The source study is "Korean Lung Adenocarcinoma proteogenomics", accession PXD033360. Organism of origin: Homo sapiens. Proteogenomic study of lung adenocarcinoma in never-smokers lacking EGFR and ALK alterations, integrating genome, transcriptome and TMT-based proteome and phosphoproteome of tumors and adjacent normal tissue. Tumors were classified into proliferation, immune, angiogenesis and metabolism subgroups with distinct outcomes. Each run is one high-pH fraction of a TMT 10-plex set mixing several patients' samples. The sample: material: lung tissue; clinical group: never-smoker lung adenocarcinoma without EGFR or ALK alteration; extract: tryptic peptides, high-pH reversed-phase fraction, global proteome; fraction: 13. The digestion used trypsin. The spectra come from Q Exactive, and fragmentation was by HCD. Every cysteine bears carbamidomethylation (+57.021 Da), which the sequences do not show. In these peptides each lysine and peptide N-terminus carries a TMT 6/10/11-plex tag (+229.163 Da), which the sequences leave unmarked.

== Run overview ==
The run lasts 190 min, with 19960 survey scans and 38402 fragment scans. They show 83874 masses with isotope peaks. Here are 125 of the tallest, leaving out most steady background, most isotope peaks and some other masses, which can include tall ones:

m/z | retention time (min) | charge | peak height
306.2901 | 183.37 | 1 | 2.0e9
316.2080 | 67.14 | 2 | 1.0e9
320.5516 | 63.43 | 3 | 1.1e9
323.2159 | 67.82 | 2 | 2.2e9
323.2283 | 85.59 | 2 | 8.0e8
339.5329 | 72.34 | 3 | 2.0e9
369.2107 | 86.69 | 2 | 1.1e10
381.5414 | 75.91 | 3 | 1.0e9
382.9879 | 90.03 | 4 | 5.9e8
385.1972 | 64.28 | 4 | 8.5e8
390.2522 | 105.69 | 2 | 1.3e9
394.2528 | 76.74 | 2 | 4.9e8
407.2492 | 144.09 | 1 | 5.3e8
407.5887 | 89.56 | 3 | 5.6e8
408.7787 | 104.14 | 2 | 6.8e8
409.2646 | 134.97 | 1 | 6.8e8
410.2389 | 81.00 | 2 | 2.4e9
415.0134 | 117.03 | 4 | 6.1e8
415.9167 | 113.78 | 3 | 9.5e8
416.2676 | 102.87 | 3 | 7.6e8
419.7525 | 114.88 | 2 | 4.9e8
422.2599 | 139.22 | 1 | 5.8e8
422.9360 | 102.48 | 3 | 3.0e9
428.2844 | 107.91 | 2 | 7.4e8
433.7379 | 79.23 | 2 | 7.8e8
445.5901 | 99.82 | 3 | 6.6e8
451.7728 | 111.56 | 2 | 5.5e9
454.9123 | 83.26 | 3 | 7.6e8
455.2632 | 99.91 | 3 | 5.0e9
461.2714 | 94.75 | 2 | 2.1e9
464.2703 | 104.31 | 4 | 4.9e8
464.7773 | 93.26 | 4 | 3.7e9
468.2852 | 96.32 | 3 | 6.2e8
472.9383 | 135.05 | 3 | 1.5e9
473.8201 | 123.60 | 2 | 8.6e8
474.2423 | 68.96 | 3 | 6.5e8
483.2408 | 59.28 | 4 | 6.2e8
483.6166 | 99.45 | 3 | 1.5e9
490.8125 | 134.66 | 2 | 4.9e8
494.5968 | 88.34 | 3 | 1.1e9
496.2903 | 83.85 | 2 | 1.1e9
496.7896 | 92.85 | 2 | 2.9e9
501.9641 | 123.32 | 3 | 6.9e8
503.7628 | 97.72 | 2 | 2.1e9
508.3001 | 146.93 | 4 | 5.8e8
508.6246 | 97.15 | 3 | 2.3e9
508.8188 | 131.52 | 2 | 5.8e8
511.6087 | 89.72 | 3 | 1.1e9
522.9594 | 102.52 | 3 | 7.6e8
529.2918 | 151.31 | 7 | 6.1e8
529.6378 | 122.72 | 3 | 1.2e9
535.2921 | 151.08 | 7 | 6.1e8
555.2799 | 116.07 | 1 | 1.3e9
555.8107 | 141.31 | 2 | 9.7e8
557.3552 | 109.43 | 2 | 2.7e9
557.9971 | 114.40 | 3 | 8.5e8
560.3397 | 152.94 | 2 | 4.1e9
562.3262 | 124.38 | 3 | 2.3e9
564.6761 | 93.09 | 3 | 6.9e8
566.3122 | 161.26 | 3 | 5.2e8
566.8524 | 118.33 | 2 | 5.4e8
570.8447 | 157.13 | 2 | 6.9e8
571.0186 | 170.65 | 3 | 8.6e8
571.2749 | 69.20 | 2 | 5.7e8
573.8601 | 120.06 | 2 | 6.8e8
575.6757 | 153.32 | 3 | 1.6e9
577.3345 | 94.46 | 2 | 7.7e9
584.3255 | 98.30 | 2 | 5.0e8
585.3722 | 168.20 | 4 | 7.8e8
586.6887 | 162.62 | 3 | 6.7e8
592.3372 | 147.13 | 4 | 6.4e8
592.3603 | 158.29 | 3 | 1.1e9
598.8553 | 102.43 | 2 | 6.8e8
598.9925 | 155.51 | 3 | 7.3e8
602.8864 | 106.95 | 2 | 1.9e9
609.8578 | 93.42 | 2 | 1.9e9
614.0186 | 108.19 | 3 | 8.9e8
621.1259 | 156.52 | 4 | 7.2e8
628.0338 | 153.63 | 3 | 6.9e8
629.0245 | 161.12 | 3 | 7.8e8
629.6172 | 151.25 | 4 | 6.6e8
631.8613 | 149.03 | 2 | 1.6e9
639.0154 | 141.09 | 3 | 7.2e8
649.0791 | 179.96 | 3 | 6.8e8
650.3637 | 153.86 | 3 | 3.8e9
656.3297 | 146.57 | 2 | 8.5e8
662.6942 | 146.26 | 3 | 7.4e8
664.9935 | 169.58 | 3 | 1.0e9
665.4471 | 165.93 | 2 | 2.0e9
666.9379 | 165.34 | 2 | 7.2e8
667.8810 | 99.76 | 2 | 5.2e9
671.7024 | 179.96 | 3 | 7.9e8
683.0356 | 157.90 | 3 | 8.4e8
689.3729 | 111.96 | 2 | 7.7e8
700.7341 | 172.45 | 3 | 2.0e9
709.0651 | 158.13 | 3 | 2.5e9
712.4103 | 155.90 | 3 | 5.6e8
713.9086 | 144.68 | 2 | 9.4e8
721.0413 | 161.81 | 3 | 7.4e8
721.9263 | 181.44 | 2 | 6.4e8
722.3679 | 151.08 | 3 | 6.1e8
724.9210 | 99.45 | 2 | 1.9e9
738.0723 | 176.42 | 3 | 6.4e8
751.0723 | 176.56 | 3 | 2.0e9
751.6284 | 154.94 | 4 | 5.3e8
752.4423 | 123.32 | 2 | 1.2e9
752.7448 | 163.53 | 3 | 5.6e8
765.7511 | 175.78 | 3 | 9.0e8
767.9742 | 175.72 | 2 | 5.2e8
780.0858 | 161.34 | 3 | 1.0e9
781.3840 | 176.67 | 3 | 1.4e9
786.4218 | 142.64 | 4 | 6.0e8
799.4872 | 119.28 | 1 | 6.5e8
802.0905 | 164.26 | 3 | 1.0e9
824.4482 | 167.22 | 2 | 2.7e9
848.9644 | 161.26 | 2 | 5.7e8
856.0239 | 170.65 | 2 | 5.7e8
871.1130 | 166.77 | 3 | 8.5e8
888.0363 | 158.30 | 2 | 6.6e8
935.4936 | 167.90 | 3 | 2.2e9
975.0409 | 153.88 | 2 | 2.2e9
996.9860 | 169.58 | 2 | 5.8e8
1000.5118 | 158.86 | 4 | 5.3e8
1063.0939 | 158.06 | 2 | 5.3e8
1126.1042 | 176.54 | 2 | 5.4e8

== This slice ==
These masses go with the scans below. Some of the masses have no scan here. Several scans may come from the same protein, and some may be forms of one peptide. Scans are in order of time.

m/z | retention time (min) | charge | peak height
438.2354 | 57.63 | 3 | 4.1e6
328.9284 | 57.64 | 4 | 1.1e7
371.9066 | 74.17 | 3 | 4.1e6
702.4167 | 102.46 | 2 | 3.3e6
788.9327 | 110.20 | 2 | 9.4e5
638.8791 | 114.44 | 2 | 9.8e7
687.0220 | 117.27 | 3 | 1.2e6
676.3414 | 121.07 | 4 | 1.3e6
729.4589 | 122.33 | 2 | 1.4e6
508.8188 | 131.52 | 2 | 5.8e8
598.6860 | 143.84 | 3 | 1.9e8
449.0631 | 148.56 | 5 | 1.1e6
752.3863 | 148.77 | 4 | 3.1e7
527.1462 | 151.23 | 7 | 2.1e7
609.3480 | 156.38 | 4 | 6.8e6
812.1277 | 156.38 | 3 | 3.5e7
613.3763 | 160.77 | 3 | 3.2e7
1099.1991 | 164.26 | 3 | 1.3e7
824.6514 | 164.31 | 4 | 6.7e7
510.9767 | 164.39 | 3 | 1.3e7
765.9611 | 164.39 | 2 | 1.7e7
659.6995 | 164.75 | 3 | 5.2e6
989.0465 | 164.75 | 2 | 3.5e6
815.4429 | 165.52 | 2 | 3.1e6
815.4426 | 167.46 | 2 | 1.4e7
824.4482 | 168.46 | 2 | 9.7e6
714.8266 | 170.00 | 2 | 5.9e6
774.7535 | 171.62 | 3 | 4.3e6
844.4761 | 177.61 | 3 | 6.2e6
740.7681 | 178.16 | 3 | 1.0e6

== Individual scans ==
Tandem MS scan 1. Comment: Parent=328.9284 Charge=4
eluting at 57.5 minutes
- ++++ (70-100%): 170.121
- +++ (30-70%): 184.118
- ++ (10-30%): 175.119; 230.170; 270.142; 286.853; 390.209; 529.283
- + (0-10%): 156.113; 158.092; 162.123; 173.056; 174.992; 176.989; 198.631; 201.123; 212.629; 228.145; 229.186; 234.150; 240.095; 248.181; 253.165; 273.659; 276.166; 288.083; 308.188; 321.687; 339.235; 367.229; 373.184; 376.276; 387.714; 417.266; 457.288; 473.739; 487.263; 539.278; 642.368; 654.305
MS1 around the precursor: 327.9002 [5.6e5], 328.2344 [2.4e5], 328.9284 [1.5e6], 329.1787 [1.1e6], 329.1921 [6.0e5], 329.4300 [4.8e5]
Matched peaks: 158.092 (y1-NH3) | 173.056 (internal GD) | 175.119 (y1) | 184.118 (b1^2) | 212.629 (b2^2) | 230.170 (cleaved tag) | 270.142 (b3^2) | 273.659 (y4^2) | 276.166 (y2) | 288.083 (internal GDD) | 321.687 (y5-NH3^2) | 339.235 (a1) | 367.229 (b1) | 373.184 (y3-NH3) | 387.714 (y6^2) | 390.209 (y3) | 473.739 (y8^2) | 529.283 (y4-NH3) | 539.278 (b3) | 642.368 (y5-NH3) | 654.305 (b4)
Putative peptide: HGDDLRNTR 99%
Protein: Keratin, type II cytoskeletal 7 (KRT7, P08729) (or a close relative)

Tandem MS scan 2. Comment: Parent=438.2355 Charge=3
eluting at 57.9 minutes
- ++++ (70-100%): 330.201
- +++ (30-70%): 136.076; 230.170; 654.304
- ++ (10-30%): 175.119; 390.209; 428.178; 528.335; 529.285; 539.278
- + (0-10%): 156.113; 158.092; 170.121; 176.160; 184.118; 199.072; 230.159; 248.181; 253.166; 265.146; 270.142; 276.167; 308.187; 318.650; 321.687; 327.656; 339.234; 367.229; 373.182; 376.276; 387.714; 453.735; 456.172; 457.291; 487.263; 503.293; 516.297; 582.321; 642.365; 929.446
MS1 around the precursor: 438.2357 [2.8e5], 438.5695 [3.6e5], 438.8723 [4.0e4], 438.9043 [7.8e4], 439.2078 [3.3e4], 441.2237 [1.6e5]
Same neutral mass as scan 1, in a different charge state and at about the same time. Recurring here: that scan's b1^2, b3, b3^2, b4, y1, y2, y3 and y6^2.
Matched peaks: 158.092 (y1-NH3) | 175.119 (y1) | 184.118 (b1^2) | 230.170 (cleaved tag) | 265.146 (y4-NH3^2) | 270.142 (b3^2) | 276.167 (y2) | 318.650 (b4-H2O^2) | 321.687 (y5-NH3^2) | 327.656 (b4^2) | 330.201 (y5^2) | 339.234 (a1) | 367.229 (b1) | 373.182 (y3-NH3) | 387.714 (y6^2) | 390.209 (y3) | 453.735 (b6-NH3^2) | 529.285 (y4-NH3) | 539.278 (b3) | 642.365 (y5-NH3) | 654.304 (b4) | 929.446 (y8-NH3)
Putative peptide: HGDDLRNTR 99%
Protein: Keratin, type II cytoskeletal 7 (KRT7, P08729) (or a close relative)

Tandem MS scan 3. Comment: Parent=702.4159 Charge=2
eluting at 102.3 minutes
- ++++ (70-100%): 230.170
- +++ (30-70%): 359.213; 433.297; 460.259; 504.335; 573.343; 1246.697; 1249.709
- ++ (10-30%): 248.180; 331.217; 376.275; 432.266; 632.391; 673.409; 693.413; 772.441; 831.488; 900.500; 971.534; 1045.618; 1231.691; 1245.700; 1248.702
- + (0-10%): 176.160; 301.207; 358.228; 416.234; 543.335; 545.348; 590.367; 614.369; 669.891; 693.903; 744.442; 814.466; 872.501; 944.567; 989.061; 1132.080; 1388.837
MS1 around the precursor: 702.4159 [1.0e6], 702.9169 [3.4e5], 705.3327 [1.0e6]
Matched peaks: 230.170 (cleaved tag) | 331.217 (a1) | 359.213 (b1) | 376.275 (y1) | 432.266 (a2) | 433.297 (y2) | 460.259 (b2) | 504.335 (y3) | 545.348 (a3) | 573.343 (b3) | 632.391 (y4) | 693.413 (parent-H2O^2) | 693.903 (parent-NH3^2) | 744.442 (a5) | 772.441 (b5) | 814.466 (y6-NH3) | 831.488 (y6) | 872.501 (a6) | 900.500 (b6) | 944.567 (y7) | 971.534 (b7) | 1045.618 (y8)
Putative peptide: ETLQAQAGK 99%
Protein: Keratin, type II cytoskeletal 7 (KRT7, P08729) (or a close relative)

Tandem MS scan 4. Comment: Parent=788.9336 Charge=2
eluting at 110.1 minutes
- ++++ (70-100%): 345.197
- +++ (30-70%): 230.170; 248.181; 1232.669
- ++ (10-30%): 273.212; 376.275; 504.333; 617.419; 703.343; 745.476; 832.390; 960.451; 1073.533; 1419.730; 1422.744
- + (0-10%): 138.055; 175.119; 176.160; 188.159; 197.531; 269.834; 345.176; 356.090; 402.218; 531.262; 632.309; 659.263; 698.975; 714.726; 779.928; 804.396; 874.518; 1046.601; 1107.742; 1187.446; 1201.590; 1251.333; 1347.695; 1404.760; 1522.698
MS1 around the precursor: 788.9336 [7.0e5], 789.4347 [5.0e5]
Matched peaks: 230.170 (cleaved tag) | 345.197 (b1) | 376.275 (y1) | 402.218 (b2) | 504.333 (y2) | 531.262 (b3) | 617.419 (y3) | 632.309 (b4) | 703.343 (b5) | 745.476 (y4) | 779.928 (parent-H2O^2) | 804.396 (a6) | 832.390 (b6) | 874.518 (y5) | 960.451 (b7) | 1046.601 (y7) | 1073.533 (b8) | 1201.590 (b9) | 1232.669 (y9)
Putative peptide: N(+0.98)GETAEQLQK 99%
Protein: Protein mono-ADP-ribosyltransferase PARP4 (PARP4, Q9UKK3)

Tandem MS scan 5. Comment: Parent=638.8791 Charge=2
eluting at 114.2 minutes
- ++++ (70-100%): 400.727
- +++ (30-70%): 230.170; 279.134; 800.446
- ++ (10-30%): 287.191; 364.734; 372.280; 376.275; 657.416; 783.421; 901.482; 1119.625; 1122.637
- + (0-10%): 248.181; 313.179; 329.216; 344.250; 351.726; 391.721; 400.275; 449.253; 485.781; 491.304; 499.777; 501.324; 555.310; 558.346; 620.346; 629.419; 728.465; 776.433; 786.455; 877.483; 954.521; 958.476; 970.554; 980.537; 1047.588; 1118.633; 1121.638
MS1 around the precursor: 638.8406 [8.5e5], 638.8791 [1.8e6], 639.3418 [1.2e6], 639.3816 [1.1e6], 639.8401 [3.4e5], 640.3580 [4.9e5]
Matched peaks: 230.170 (cleaved tag) | 287.191 (b1) | 372.280 (a2) | 376.275 (y1) | 400.275 (b2) | 491.304 (y2) | 501.324 (b3) | 558.346 (b4) | 620.346 (y3) | 629.419 (a5) | 657.416 (b5) | 776.433 (y5) | 786.455 (b6) | 877.483 (y6) | 901.482 (b7)
Putative peptide: GITGVEDK 99%
Protein: Transketolase (TKT, P29401)

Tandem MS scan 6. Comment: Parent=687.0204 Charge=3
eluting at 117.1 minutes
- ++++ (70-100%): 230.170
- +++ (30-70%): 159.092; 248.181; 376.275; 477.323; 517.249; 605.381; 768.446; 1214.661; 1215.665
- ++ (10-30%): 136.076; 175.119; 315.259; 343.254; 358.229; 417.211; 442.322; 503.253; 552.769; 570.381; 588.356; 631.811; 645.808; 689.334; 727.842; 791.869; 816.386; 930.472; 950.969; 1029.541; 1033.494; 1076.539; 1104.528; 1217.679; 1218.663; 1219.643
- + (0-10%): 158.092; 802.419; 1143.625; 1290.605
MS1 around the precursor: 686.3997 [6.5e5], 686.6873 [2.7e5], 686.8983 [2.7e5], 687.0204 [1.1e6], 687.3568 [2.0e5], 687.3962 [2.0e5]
Matched peaks: 136.076 (immonium Y) | 159.092 (immonium W) | 230.170 (cleaved tag) | 376.275 (y1) | 417.211 (b5^2) | 477.323 (y2) | 517.249 (b7^2) | 552.769 (b8^2) | 588.356 (y3-NH3) | 605.381 (y3) | 645.808 (b9^2) | 768.446 (y4) | 816.386 (b5-NH3) | 1033.494 (b7) | 1076.539 (a8) | 1104.528 (b8) | 1290.605 (b9)
Putative peptide: CSRAEAEAWYQTK isolated at M+1 99%
Protein: Keratin, type II cytoskeletal 7 (KRT7, P08729) (or a close relative)

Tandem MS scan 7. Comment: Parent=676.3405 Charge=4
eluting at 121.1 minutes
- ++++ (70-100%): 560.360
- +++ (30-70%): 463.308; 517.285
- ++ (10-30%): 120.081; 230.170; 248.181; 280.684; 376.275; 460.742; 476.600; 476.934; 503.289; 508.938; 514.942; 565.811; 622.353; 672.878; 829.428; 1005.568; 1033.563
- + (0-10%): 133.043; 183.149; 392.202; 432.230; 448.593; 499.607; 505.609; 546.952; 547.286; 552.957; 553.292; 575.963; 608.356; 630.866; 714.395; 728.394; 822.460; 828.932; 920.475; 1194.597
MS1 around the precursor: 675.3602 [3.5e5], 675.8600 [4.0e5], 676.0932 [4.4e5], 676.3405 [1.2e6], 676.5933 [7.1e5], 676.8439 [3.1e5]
Matched peaks: 120.081 (immonium F) | 133.043 (immonium C(cam)) | 230.170 (cleaved tag) | 280.684 (y3^2) | 376.275 (y1) | 432.230 (b5^2) | 460.742 (b6^2) | 463.308 (y2) | 517.285 (b7^2) | 560.360 (y3) | 565.811 (b8^2) | 622.353 (b9^2) | 822.460 (y5) | 920.475 (b6) | 1005.568 (a7) | 1033.563 (b7)
Putative peptide: YREANGLPIM(+15.99)ESNCFDPSK 99%
Protein: NADH dehydrogenase [ubiquinone] 1 beta subcomplex subunit 11, mitochondrial (NDUFB11, Q9NX14)

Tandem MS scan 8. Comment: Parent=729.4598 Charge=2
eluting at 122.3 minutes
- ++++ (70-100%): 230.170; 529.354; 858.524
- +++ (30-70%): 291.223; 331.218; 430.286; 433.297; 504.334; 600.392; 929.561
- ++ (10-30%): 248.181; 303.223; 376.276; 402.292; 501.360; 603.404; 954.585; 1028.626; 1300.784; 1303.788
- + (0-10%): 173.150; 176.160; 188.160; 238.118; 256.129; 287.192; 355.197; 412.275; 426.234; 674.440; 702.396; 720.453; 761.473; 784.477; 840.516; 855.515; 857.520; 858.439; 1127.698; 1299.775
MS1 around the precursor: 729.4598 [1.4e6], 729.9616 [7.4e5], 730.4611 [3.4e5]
Matched peaks: 230.170 (cleaved tag) | 238.118 (internal APS-H2O) | 256.129 (internal APS) | 303.223 (a1) | 331.218 (b1) | 355.197 (internal VAPS) | 376.276 (y1) | 402.292 (a2) | 412.275 (b2-H2O) | 426.234 (internal PSAVA) | 430.286 (b2) | 433.297 (y2) | 501.360 (a3) | 504.334 (y3) | 529.354 (b3) | 600.392 (b4) | 603.404 (y4) | 674.440 (y5) | 720.453 (parent-H2O^2) | 761.473 (y6) | 784.477 (b6) | 840.516 (y7-H2O) | 855.515 (b7) | 858.524 (y7) | 929.561 (y8) | 954.585 (b8) | 1028.626 (y9) | 1127.698 (y10)
Putative peptide: TVVAPSAVAGK 99%
Protein: NADH dehydrogenase [ubiquinone] 1 beta subcomplex subunit 11, mitochondrial (NDUFB11, Q9NX14)

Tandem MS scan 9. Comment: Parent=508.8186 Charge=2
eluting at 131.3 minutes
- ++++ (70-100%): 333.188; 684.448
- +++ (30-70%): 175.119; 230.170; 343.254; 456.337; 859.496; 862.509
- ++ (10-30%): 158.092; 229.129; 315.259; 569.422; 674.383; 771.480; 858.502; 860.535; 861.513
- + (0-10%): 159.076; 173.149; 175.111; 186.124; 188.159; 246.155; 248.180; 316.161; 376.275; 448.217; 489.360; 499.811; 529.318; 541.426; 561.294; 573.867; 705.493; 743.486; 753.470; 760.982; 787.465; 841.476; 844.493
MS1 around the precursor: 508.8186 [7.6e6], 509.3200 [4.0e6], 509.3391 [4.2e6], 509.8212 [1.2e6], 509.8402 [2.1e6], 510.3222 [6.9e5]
Matched peaks: 158.092 (y1-NH3) | 159.076 (internal SA) | 175.119 (y1) | 229.129 (y2-NH3) | 230.170 (cleaved tag) | 246.155 (y2) | 315.259 (a1) | 316.161 (y3-NH3) | 333.188 (y3) | 343.254 (b1) | 448.217 (y4) | 456.337 (b2) | 499.811 (parent-H2O^2) | 541.426 (a3) | 561.294 (y5) | 569.422 (b3) | 674.383 (y6) | 684.448 (b4) | 743.486 (a5) | 753.470 (b5-H2O) | 771.480 (b5)
Putative peptide: LILDSAR 99%
Protein: Transketolase (TKT, P29401)

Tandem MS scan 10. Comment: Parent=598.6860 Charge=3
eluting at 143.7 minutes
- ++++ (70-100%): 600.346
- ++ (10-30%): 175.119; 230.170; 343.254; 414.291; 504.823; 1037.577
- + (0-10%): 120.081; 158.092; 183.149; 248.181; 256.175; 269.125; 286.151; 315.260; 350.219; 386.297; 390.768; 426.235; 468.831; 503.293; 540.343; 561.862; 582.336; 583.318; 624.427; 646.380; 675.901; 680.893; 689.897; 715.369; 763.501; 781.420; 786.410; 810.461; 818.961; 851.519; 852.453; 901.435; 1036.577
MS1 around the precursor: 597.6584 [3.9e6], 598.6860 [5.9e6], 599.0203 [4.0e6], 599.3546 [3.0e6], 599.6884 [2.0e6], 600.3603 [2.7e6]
Matched peaks: 158.092 (y1-NH3) | 175.119 (y1) | 230.170 (cleaved tag) | 286.151 (y2-NH3) | 315.260 (a1) | 343.254 (b1) | 386.297 (a2) | 390.768 (b5^2) | 414.291 (b2) | 426.235 (internal PSLQ) | 503.293 (y4) | 504.823 (b7^2) | 540.343 (b8^2) | 582.336 (y5-H2O) | 583.318 (y5-NH3) | 600.346 (y5) | 624.427 (b4) | 646.380 (b10^2) | 680.893 (b11-H2O^2) | 689.897 (b11^2) | 715.369 (y6) | 763.501 (b5-NH3) | 786.410 (y7) | 810.461 (b13^2) | 901.435 (y8)
Putative peptide: LAPLRLDADPSLQR 99%
Protein: Keratin, type II cytoskeletal 7 (KRT7, P08729) (or a close relative)

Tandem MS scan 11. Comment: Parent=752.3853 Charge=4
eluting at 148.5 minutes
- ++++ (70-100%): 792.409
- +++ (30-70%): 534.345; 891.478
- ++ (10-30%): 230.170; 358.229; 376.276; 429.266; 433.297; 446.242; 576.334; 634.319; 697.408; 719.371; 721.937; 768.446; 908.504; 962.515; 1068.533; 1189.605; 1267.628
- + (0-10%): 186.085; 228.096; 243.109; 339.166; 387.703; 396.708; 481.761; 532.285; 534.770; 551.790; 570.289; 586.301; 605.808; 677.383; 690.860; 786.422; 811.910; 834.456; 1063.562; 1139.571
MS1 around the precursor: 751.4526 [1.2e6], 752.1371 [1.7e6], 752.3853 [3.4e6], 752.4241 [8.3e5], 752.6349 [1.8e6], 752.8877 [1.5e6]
Matched peaks: 186.085 (internal GQ) | 230.170 (cleaved tag) | 243.109 (internal GQG) | 358.229 (b1) | 376.276 (y1) | 429.266 (b2) | 433.297 (y2) | 534.345 (y3) | 576.334 (b3) | 677.383 (b4) | 697.408 (y4) | 768.446 (y5) | 792.409 (b5) | 891.478 (b6) | 908.504 (y7-CH4SO) | 962.515 (b7) | 1063.562 (b8) | 1068.533 (y8-CH4SO) | 1139.571 (y9-CH4SO) | 1189.605 (b10-H2O) | 1267.628 (y11-CH4SO)
Putative peptide: QAFTDVATGSLGQGLGAACGM(+15.99)AYTGK 99%
Protein: Transketolase (TKT, P29401)

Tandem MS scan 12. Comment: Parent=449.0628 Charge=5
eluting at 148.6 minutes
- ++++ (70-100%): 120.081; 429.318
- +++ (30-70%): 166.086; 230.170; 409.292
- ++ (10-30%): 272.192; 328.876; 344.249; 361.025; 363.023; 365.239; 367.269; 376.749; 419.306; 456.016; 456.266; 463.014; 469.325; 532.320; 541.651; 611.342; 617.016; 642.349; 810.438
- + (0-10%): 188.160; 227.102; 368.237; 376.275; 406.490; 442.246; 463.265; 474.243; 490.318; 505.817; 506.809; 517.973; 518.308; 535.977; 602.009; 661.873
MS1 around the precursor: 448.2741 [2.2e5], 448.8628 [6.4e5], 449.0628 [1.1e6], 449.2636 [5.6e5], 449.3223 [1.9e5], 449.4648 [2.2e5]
Matched peaks: no ion series assigned
Putative peptide: unassigned

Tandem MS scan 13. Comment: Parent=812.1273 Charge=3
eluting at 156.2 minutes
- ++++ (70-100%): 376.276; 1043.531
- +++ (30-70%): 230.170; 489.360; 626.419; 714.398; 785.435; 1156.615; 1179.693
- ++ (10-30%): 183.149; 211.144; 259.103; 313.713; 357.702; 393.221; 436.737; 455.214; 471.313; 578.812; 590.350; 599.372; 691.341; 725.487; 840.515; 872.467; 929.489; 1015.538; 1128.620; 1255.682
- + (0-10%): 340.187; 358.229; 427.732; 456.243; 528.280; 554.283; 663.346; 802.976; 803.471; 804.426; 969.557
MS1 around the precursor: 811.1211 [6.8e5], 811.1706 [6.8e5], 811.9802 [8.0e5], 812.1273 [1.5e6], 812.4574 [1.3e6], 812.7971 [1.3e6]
Matched peaks: 183.149 (internal PL-CO) | 211.144 (internal PL) | 230.170 (cleaved tag) | 259.103 (internal SGN) | 313.713 (y3^2) | 340.187 (internal PLE) | 358.229 (b2) | 376.276 (y1) | 455.214 (internal PLED) | 471.313 (b3) | 489.360 (y2) | 554.283 (internal PLEDV) | 590.350 (y8^2) | 599.372 (b4) | 626.419 (y3) | 691.341 (internal PLEDVH) | 714.398 (b5) | 725.487 (y4) | 785.435 (b6) | 840.515 (y5) | 872.467 (b7) | 929.489 (b8) | 969.557 (y6) | 1015.538 (a9) | 1043.531 (b9) | 1128.620 (a10) | 1156.615 (b10) | 1179.693 (y8) | 1255.682 (b11)
Putative peptide: AGLQDASGNLVPLEDVHIK 99%
Protein: Protein mono-ADP-ribosyltransferase PARP4 (PARP4, Q9UKK3)

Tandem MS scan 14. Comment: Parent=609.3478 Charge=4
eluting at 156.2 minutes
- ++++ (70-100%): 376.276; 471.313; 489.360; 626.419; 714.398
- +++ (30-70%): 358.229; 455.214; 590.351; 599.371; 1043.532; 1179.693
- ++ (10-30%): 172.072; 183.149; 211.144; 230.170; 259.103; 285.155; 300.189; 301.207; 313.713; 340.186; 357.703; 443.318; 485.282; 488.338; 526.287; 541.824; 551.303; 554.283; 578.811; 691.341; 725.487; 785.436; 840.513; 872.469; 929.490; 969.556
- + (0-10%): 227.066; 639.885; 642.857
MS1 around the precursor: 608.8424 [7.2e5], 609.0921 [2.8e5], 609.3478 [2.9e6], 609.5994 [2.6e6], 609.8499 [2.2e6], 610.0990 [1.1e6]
The same neutral mass as scan 13, in a different charge state and at about the same time. Shared peaks include scan 13's y2, y3, y3^2, y4, y5, y6, y8 and y8^2.
Matched peaks: 172.072 (internal GN) | 183.149 (internal PL-CO) | 211.144 (internal PL) | 230.170 (cleaved tag) | 259.103 (internal SGN) | 285.155 (internal GNL) | 301.207 (b1) | 313.713 (y3^2) | 340.186 (internal PLE) | 358.229 (b2) | 376.276 (y1) | 443.318 (a3) | 455.214 (internal PLED) | 471.313 (b3) | 485.282 (y6^2) | 489.360 (y2) | 541.824 (y7^2) | 554.283 (internal PLEDV) | 590.351 (y8^2) | 599.371 (b4) | 626.419 (y3) | 639.885 (y9^2) | 691.341 (internal PLEDVH) | 714.398 (b5) | 725.487 (y4) | 785.436 (b6) | 840.513 (y5) | 872.469 (b7) | 929.490 (b8) | 969.556 (y6) | 1043.532 (b9) | 1179.693 (y8)
Putative peptide: AGLQDASGNLVPLEDVHIK 99%
Protein: Protein mono-ADP-ribosyltransferase PARP4 (PARP4, Q9UKK3)

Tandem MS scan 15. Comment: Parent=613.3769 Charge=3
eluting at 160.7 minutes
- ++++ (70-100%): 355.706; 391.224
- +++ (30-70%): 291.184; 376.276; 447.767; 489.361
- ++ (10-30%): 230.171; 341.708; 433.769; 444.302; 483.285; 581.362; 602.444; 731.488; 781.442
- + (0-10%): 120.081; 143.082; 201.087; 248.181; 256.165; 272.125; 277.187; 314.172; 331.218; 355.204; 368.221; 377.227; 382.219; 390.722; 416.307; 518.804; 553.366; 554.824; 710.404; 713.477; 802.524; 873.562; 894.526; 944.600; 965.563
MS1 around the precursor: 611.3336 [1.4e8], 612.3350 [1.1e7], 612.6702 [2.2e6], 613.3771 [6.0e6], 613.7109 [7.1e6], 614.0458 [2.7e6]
Matched peaks: 143.082 (internal AA) | 201.087 (internal EA) | 230.171 (cleaved tag) | 256.165 (internal ALA) | 272.125 (internal AAE) | 291.184 (b3^2) | 314.172 (internal EAL) | 331.218 (b1) | 355.706 (b4^2) | 376.276 (y1) | 382.219 (b5-H2O^2) | 391.224 (b5^2) | 416.307 (a2) | 444.302 (b2) | 447.767 (b6^2) | 483.285 (b7^2) | 489.361 (y2) | 518.804 (b8^2) | 553.366 (a3) | 581.362 (b3) | 602.444 (y3) | 710.404 (b4) | 713.477 (y4-H2O) | 731.488 (y4) | 781.442 (b5) | 802.524 (y5) | 873.562 (y6) | 894.526 (b6) | 944.600 (y7) | 965.563 (b7)
Putative peptide: TLHEALAAAELLK 99%
Protein: Transketolase (TKT, P29401)

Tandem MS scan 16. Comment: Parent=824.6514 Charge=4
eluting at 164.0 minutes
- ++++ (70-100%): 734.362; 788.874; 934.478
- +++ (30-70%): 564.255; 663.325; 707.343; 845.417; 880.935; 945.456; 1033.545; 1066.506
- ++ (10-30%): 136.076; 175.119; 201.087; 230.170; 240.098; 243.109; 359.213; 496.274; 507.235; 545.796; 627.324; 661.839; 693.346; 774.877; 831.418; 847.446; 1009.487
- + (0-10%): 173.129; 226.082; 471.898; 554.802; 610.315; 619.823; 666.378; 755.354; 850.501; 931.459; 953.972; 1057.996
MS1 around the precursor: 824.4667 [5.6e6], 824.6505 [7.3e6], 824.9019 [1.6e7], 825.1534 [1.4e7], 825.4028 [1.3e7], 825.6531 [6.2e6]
Matched peaks: 136.076 (immonium Y) | 175.119 (y1) | 201.087 (internal AE) | 230.170 (cleaved tag) | 243.109 (internal QN) | 359.213 (b1) | 471.898 (b9^3) | 496.274 (b2) | 507.235 (y4) | 564.255 (y5) | 627.324 (b8^2) | 663.325 (y6) | 707.343 (b9^2) | 734.362 (y7) | 788.874 (b10^2) | 845.417 (b11^2) | 847.446 (y8) | 880.935 (b12^2) | 934.478 (y9) | 945.456 (b13^2) | 1009.487 (b14^2) | 1033.545 (y10) | 1057.996 (b15-NH3^2) | 1066.506 (b15^2)
Putative peptide: EHPDRFIECYIAEQNMVSIAVGCATR 99%
Protein: Transketolase (TKT, P29401)

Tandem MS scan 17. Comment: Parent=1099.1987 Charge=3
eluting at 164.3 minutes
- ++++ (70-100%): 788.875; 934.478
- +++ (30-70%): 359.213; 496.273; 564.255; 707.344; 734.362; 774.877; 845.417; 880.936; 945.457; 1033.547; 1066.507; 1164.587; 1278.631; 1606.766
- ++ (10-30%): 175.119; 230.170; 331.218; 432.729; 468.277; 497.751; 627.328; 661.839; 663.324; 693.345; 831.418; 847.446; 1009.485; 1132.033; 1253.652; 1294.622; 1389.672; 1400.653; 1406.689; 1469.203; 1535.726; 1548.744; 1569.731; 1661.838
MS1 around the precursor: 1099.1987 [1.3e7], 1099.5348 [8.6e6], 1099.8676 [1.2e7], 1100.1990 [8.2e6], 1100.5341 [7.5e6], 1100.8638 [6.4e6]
The same neutral mass as scan 16, at another charge and at about the same time. Shared peaks include scan 16's b15^2, y1, y5, y6, y7, y8, y9 and y10.
Matched peaks: 175.119 (y1) | 230.170 (cleaved tag) | 331.218 (a1) | 359.213 (b1) | 432.729 (b5^2) | 468.277 (a2) | 496.273 (b2) | 497.751 (b6-NH3^2) | 564.255 (y5) | 627.328 (b8^2) | 663.324 (y6) | 707.344 (b9^2) | 734.362 (y7) | 788.875 (b10^2) | 845.417 (b11^2) | 847.446 (y8) | 880.936 (b12^2) | 934.478 (y9) | 945.457 (b13^2) | 1009.485 (b14^2) | 1033.547 (y10) | 1066.507 (b15^2) | 1132.033 (b16^2) | 1164.587 (y11) | 1253.652 (b8) | 1278.631 (y12) | 1294.622 (y22^2) | 1389.672 (y13-NH3) | 1400.653 (y24^2) | 1406.689 (y13) | 1469.203 (y25^2) | 1535.726 (y14) | 1606.766 (y15)
Putative peptide: EHPDRFIECYIAEQNMVSIAVGCATR 99%
Protein: Transketolase (TKT, P29401)

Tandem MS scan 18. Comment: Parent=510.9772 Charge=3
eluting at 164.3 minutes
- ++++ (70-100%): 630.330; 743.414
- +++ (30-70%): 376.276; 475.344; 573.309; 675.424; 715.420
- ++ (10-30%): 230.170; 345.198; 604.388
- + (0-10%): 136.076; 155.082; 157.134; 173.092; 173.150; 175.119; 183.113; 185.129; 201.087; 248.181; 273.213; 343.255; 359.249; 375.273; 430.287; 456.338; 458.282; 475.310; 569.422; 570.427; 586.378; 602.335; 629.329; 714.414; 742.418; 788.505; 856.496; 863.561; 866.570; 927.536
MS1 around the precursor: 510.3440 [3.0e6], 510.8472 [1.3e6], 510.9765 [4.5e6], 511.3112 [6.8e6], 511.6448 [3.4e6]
Matched peaks: 157.134 (internal IA-CO) | 173.092 (internal AE-CO) | 185.129 (internal IA) | 201.087 (internal AE) | 230.170 (cleaved tag) | 345.198 (b1) | 359.249 (y1-NH3) | 376.276 (y1) | 430.287 (a2) | 458.282 (b2) | 475.344 (y2) | 573.309 (b3) | 586.378 (y3-H2O) | 602.335 (a4) | 604.388 (y3) | 630.330 (b4) | 675.424 (y4) | 715.420 (a5) | 743.414 (b5) | 788.505 (y5) | 856.496 (b6) | 927.536 (b7)
Putative peptide: DLDGIIAEVK 99%
Protein: Keratin, type II cytoskeletal 7 (KRT7, P08729) (or a close relative)

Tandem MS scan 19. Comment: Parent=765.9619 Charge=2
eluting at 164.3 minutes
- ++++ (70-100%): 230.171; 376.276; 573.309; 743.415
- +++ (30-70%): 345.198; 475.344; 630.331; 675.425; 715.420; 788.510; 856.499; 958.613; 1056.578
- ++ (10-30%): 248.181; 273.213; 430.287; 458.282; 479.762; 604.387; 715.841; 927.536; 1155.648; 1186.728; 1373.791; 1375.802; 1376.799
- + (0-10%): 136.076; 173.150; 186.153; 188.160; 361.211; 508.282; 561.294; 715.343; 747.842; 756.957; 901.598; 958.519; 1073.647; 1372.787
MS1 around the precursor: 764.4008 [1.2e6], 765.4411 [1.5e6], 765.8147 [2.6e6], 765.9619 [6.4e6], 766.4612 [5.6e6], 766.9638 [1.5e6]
Same neutral mass as scan 18, at another charge and at about the same time. The peaks in common include scan 18's b5, b6, b7, y1, y2, y3, y4 and y5.
Matched peaks: 230.171 (cleaved tag) | 345.198 (b1) | 376.276 (y1) | 430.287 (a2) | 458.282 (b2) | 475.344 (y2) | 573.309 (b3) | 604.387 (y3) | 630.331 (b4) | 675.425 (y4) | 715.420 (a5) | 743.415 (b5) | 756.957 (parent-H2O^2) | 788.510 (y5) | 856.499 (b6) | 901.598 (y6) | 927.536 (b7) | 958.613 (y7) | 1056.578 (b8) | 1073.647 (y8) | 1155.648 (b9) | 1186.728 (y9)
Putative peptide: DLDGIIAEVK 99%
Protein: Keratin, type II cytoskeletal 7 (KRT7, P08729) (or a close relative)

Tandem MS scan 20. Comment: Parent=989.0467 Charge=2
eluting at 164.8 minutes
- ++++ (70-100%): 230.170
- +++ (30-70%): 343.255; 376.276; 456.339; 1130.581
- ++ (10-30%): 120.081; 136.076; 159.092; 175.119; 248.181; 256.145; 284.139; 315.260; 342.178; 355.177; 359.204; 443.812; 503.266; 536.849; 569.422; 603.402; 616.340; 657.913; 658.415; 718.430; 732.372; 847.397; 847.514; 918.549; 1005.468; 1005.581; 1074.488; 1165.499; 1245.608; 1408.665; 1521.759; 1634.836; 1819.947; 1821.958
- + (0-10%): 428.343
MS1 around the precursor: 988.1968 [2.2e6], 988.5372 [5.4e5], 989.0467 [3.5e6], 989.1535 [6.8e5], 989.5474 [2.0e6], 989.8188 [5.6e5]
Matched peaks: 136.076 (immonium Y) | 175.119 (y1) | 230.170 (cleaved tag) | 315.260 (a1) | 342.178 (y3-NH3) | 343.255 (b1) | 359.204 (y3) | 428.343 (a2) | 456.339 (b2) | 569.422 (b3) | 616.340 (y6) | 847.514 (b5) | 918.549 (b6) | 1005.581 (b7) | 1130.581 (y11) | 1245.608 (y12) | 1408.665 (y13) | 1521.759 (y14) | 1634.836 (y15)
Putative peptide: LLIYDASNLETGVPSR 99%
Protein: Immunoglobulin kappa variable 1-33 (IGKV1-33, P01594)

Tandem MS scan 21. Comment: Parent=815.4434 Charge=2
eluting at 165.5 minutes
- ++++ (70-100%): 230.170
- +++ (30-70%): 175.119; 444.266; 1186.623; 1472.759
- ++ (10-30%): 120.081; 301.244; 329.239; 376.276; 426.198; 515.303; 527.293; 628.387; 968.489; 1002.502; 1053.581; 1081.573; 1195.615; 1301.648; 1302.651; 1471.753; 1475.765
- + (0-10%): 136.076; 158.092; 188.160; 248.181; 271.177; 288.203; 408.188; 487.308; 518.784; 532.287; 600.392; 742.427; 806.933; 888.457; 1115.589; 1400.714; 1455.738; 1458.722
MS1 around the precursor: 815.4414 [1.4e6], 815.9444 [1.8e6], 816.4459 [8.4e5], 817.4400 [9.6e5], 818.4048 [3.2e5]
Matched peaks: 120.081 (immonium F) | 158.092 (y1-NH3) | 175.119 (y1) | 230.170 (cleaved tag) | 271.177 (y2-NH3) | 288.203 (y2) | 301.244 (a1) | 329.239 (b1) | 444.266 (b2) | 487.308 (a3) | 515.303 (b3) | 532.287 (y4-NH3) | 600.392 (a4) | 628.387 (b4) | 742.427 (b5) | 806.933 (parent-NH3^2) | 888.457 (y7) | 968.489 (b7) | 1002.502 (y8) | 1053.581 (a8) | 1081.573 (b8) | 1115.589 (y9) | 1186.623 (y10) | 1195.615 (b9) | 1301.648 (y11) | 1302.651 (y11 isotope)
Putative peptide: VDALND(-18.01)EINFLR 55%; else VDALNDE(-18.01)INFLR 35%
Protein: Keratin, type II cytoskeletal 7 (KRT7, P08729) (or a close relative)

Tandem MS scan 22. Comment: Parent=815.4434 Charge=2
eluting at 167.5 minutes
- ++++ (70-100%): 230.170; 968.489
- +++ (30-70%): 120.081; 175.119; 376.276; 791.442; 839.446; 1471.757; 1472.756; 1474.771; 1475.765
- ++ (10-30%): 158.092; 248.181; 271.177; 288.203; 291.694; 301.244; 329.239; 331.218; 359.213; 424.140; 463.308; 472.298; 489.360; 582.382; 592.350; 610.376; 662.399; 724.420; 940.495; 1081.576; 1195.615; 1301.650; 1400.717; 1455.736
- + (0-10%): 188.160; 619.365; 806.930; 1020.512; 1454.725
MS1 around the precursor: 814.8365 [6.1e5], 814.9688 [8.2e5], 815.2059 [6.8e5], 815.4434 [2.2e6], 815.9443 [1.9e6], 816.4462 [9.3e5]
Matched peaks: 120.081 (immonium F) | 158.092 (y1-NH3) | 175.119 (y1) | 230.170 (cleaved tag) | 271.177 (y2-NH3) | 288.203 (y2) | 301.244 (a1) | 329.239 (b1) | 582.382 (a4) | 610.376 (b4) | 662.399 (y5) | 724.420 (b5) | 791.442 (y6) | 806.930 (parent-NH3^2) | 839.446 (b6) | 940.495 (a7) | 968.489 (b7) | 1020.512 (y8) | 1081.576 (b8) | 1195.615 (b9) | 1301.650 (y11)
Putative peptide: VD(-18.01)ALNDEINFLR 85%
Protein: Keratin, type II cytoskeletal 7 (KRT7, P08729) (or a close relative)

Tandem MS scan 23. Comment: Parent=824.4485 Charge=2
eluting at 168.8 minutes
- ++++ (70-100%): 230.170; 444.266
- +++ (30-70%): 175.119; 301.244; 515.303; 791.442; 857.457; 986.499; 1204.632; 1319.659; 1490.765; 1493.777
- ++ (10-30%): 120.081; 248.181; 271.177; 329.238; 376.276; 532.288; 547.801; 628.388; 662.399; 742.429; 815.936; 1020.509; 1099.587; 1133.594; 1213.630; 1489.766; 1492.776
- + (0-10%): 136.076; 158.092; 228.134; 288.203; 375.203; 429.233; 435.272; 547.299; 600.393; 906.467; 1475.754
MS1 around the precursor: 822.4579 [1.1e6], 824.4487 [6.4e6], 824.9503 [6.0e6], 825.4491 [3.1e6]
Compared with scan 22, this peptide measures about 18.01 Da heavier. Shared peaks include scan 22's b1, y1, y2, y5, y6 and y8. Moved by the same mass: scan 22's b4 to 628.388, b5 to 742.429, b6 to 857.457, b7 to 986.499, b8 to 1099.587.
Matched peaks: 120.081 (immonium F) | 158.092 (y1-NH3) | 175.119 (y1) | 228.134 (internal LN) | 230.170 (cleaved tag) | 271.177 (y2-NH3) | 288.203 (y2) | 301.244 (a1) | 329.238 (b1) | 375.203 (internal INF) | 435.272 (y3) | 444.266 (b2) | 515.303 (b3) | 532.288 (y4-NH3) | 600.393 (a4) | 628.388 (b4) | 662.399 (y5) | 742.429 (b5) | 791.442 (y6) | 815.936 (parent-NH3^2) | 857.457 (b6) | 906.467 (y7) | 986.499 (b7) | 1020.509 (y8) | 1099.587 (b8) | 1133.594 (y9) | 1204.632 (y10) | 1213.630 (b9) | 1319.659 (y11)
Putative peptide: VDALNDEINFLR 99%
Protein: Keratin, type II cytoskeletal 7 (KRT7, P08729) (or a close relative)

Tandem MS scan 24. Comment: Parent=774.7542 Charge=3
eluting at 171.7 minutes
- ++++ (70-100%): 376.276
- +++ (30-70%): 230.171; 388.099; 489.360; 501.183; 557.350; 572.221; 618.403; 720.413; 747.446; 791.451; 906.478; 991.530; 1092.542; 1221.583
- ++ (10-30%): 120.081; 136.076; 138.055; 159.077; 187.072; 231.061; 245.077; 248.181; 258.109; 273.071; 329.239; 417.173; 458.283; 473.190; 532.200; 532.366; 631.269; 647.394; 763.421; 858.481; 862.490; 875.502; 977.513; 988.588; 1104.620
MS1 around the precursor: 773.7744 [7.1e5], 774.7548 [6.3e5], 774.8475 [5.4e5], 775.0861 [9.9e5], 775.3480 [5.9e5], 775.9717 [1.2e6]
Matched peaks: 136.076 (immonium Y) | 159.077 (internal AD-CO) | 187.072 (internal AD) | 230.171 (cleaved tag) | 245.077 (internal DE) | 258.109 (internal QE) | 329.239 (b1) | 376.276 (y1) | 458.283 (b2) | 489.360 (y2) | 557.350 (b3) | 618.403 (y3) | 720.413 (b4) | 747.446 (y4) | 791.451 (b5) | 858.481 (y5-NH3) | 875.502 (y5) | 906.478 (b6) | 977.513 (b7) | 988.588 (y6) | 1092.542 (b8) | 1221.583 (b9)
Putative peptide: VEVYADADEILQEEIK 99%
Protein: E3 ubiquitin-protein ligase BRE1B (RNF40, O75150)

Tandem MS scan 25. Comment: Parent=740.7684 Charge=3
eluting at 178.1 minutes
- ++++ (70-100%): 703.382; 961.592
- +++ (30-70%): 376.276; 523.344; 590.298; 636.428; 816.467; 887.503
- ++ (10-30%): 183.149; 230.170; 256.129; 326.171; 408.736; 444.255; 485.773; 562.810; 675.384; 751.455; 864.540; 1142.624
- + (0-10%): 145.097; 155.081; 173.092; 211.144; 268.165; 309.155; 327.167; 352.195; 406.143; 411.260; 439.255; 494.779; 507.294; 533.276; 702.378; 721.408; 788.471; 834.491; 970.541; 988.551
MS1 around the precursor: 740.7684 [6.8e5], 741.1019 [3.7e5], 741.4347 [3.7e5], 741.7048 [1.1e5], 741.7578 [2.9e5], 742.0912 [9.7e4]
Matched peaks: 145.097 (internal AT-CO) | 155.081 (internal AT-H2O) | 173.092 (internal AT) | 183.149 (internal PL-CO) | 211.144 (internal PL) | 230.170 (cleaved tag) | 326.171 (internal PLD) | 376.276 (y1) | 411.260 (internal TVPL) | 439.255 (internal PLDL) | 523.344 (y2) | 533.276 (b3) | 590.298 (b4) | 636.428 (y3) | 675.384 (a5) | 703.382 (b5) | 751.455 (y4) | 788.471 (a6) | 816.467 (b6) | 864.540 (y5) | 887.503 (b7) | 961.592 (y6) | 970.541 (b8-H2O) | 988.551 (b8) | 1142.624 (b10-H2O)
Putative peptide: SSEGLLATATVPLDLFK 99%
Protein: C2 domain-containing protein 2 (C2CD2, Q9Y426)

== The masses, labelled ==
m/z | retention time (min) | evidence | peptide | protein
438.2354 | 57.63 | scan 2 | HGDDLRNTR | KRT7 (or a close relative)
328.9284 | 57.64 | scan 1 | HGDDLRNTR | KRT7 (or a close relative)
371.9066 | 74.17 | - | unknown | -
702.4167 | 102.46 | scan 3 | ETLQAQAGK | KRT7 (or a close relative)
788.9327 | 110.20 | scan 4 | N(+0.98)GETAEQLQK | PARP4
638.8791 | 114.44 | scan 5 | GITGVEDK | TKT
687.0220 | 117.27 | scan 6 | CSRAEAEAWYQTK isolated at M+1 | KRT7 (or a close relative)
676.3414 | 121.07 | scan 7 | YREANGLPIM(+15.99)ESNCFDPSK | NDUFB11
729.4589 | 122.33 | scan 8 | TVVAPSAVAGK | NDUFB11
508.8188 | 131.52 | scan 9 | LILDSAR | TKT
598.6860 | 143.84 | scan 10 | LAPLRLDADPSLQR | KRT7 (or a close relative)
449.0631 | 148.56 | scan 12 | unknown | -
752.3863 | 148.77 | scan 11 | QAFTDVATGSLGQGLGAACGM(+15.99)AYTGK | TKT
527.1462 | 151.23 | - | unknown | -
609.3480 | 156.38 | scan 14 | AGLQDASGNLVPLEDVHIK | PARP4
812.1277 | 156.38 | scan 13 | AGLQDASGNLVPLEDVHIK | PARP4
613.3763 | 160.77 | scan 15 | TLHEALAAAELLK | TKT
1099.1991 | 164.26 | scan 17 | EHPDRFIECYIAEQNMVSIAVGCATR | TKT
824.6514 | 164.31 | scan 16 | EHPDRFIECYIAEQNMVSIAVGCATR | TKT
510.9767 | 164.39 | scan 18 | DLDGIIAEVK | KRT7 (or a close relative)
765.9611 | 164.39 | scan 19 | DLDGIIAEVK | KRT7 (or a close relative)
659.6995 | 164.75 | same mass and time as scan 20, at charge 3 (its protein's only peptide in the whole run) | LLIYDASNLETGVPSR | IGKV1-33 (rests on one peptide)
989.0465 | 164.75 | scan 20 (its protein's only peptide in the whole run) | LLIYDASNLETGVPSR | IGKV1-33 (rests on one peptide)
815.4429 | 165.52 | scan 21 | VDALND(-18.01)EINFLR (site uncertain) | KRT7 (or a close relative)
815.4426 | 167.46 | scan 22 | VD(-18.01)ALNDEINFLR | KRT7 (or a close relative)
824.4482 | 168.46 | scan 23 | VDALNDEINFLR | KRT7 (or a close relative)
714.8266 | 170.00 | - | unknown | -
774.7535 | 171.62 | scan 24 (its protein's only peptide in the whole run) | VEVYADADEILQEEIK | RNF40 (rests on one peptide)
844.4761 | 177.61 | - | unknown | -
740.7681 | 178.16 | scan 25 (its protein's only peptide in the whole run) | SSEGLLATATVPLDLFK | C2CD2 (rests on one peptide)

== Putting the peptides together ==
- Scans 1, 2, 3, 6, 10, 18, 19, 21, 22 and 23: 6 peptides of Keratin, type II cytoskeletal 7 (KRT7, P08729). These scans cover residues 73-86, 215-226, 256-265, 274-286 and 288-305 of its 469 residues.
- Scans 4, 13 and 14: 2 peptides of Protein mono-ADP-ribosyltransferase PARP4 (PARP4, Q9UKK3). These scans cover residues 310-319 and 611-629 of its 1724 residues.
- Scans 5, 9, 11, 15, 16 and 17: 5 peptides of Transketolase (TKT, P29401). These scans cover residues 115-140, 247-254, 354-379, 511-523 and 544-550 of its 623 residues.
- Scans 7 and 8: 2 peptides of NADH dehydrogenase [ubiquinone] 1 beta subcomplex subunit 11, mitochondrial (NDUFB11, Q9NX14). These scans cover residues 36-46 and 128-146 of its 153 residues.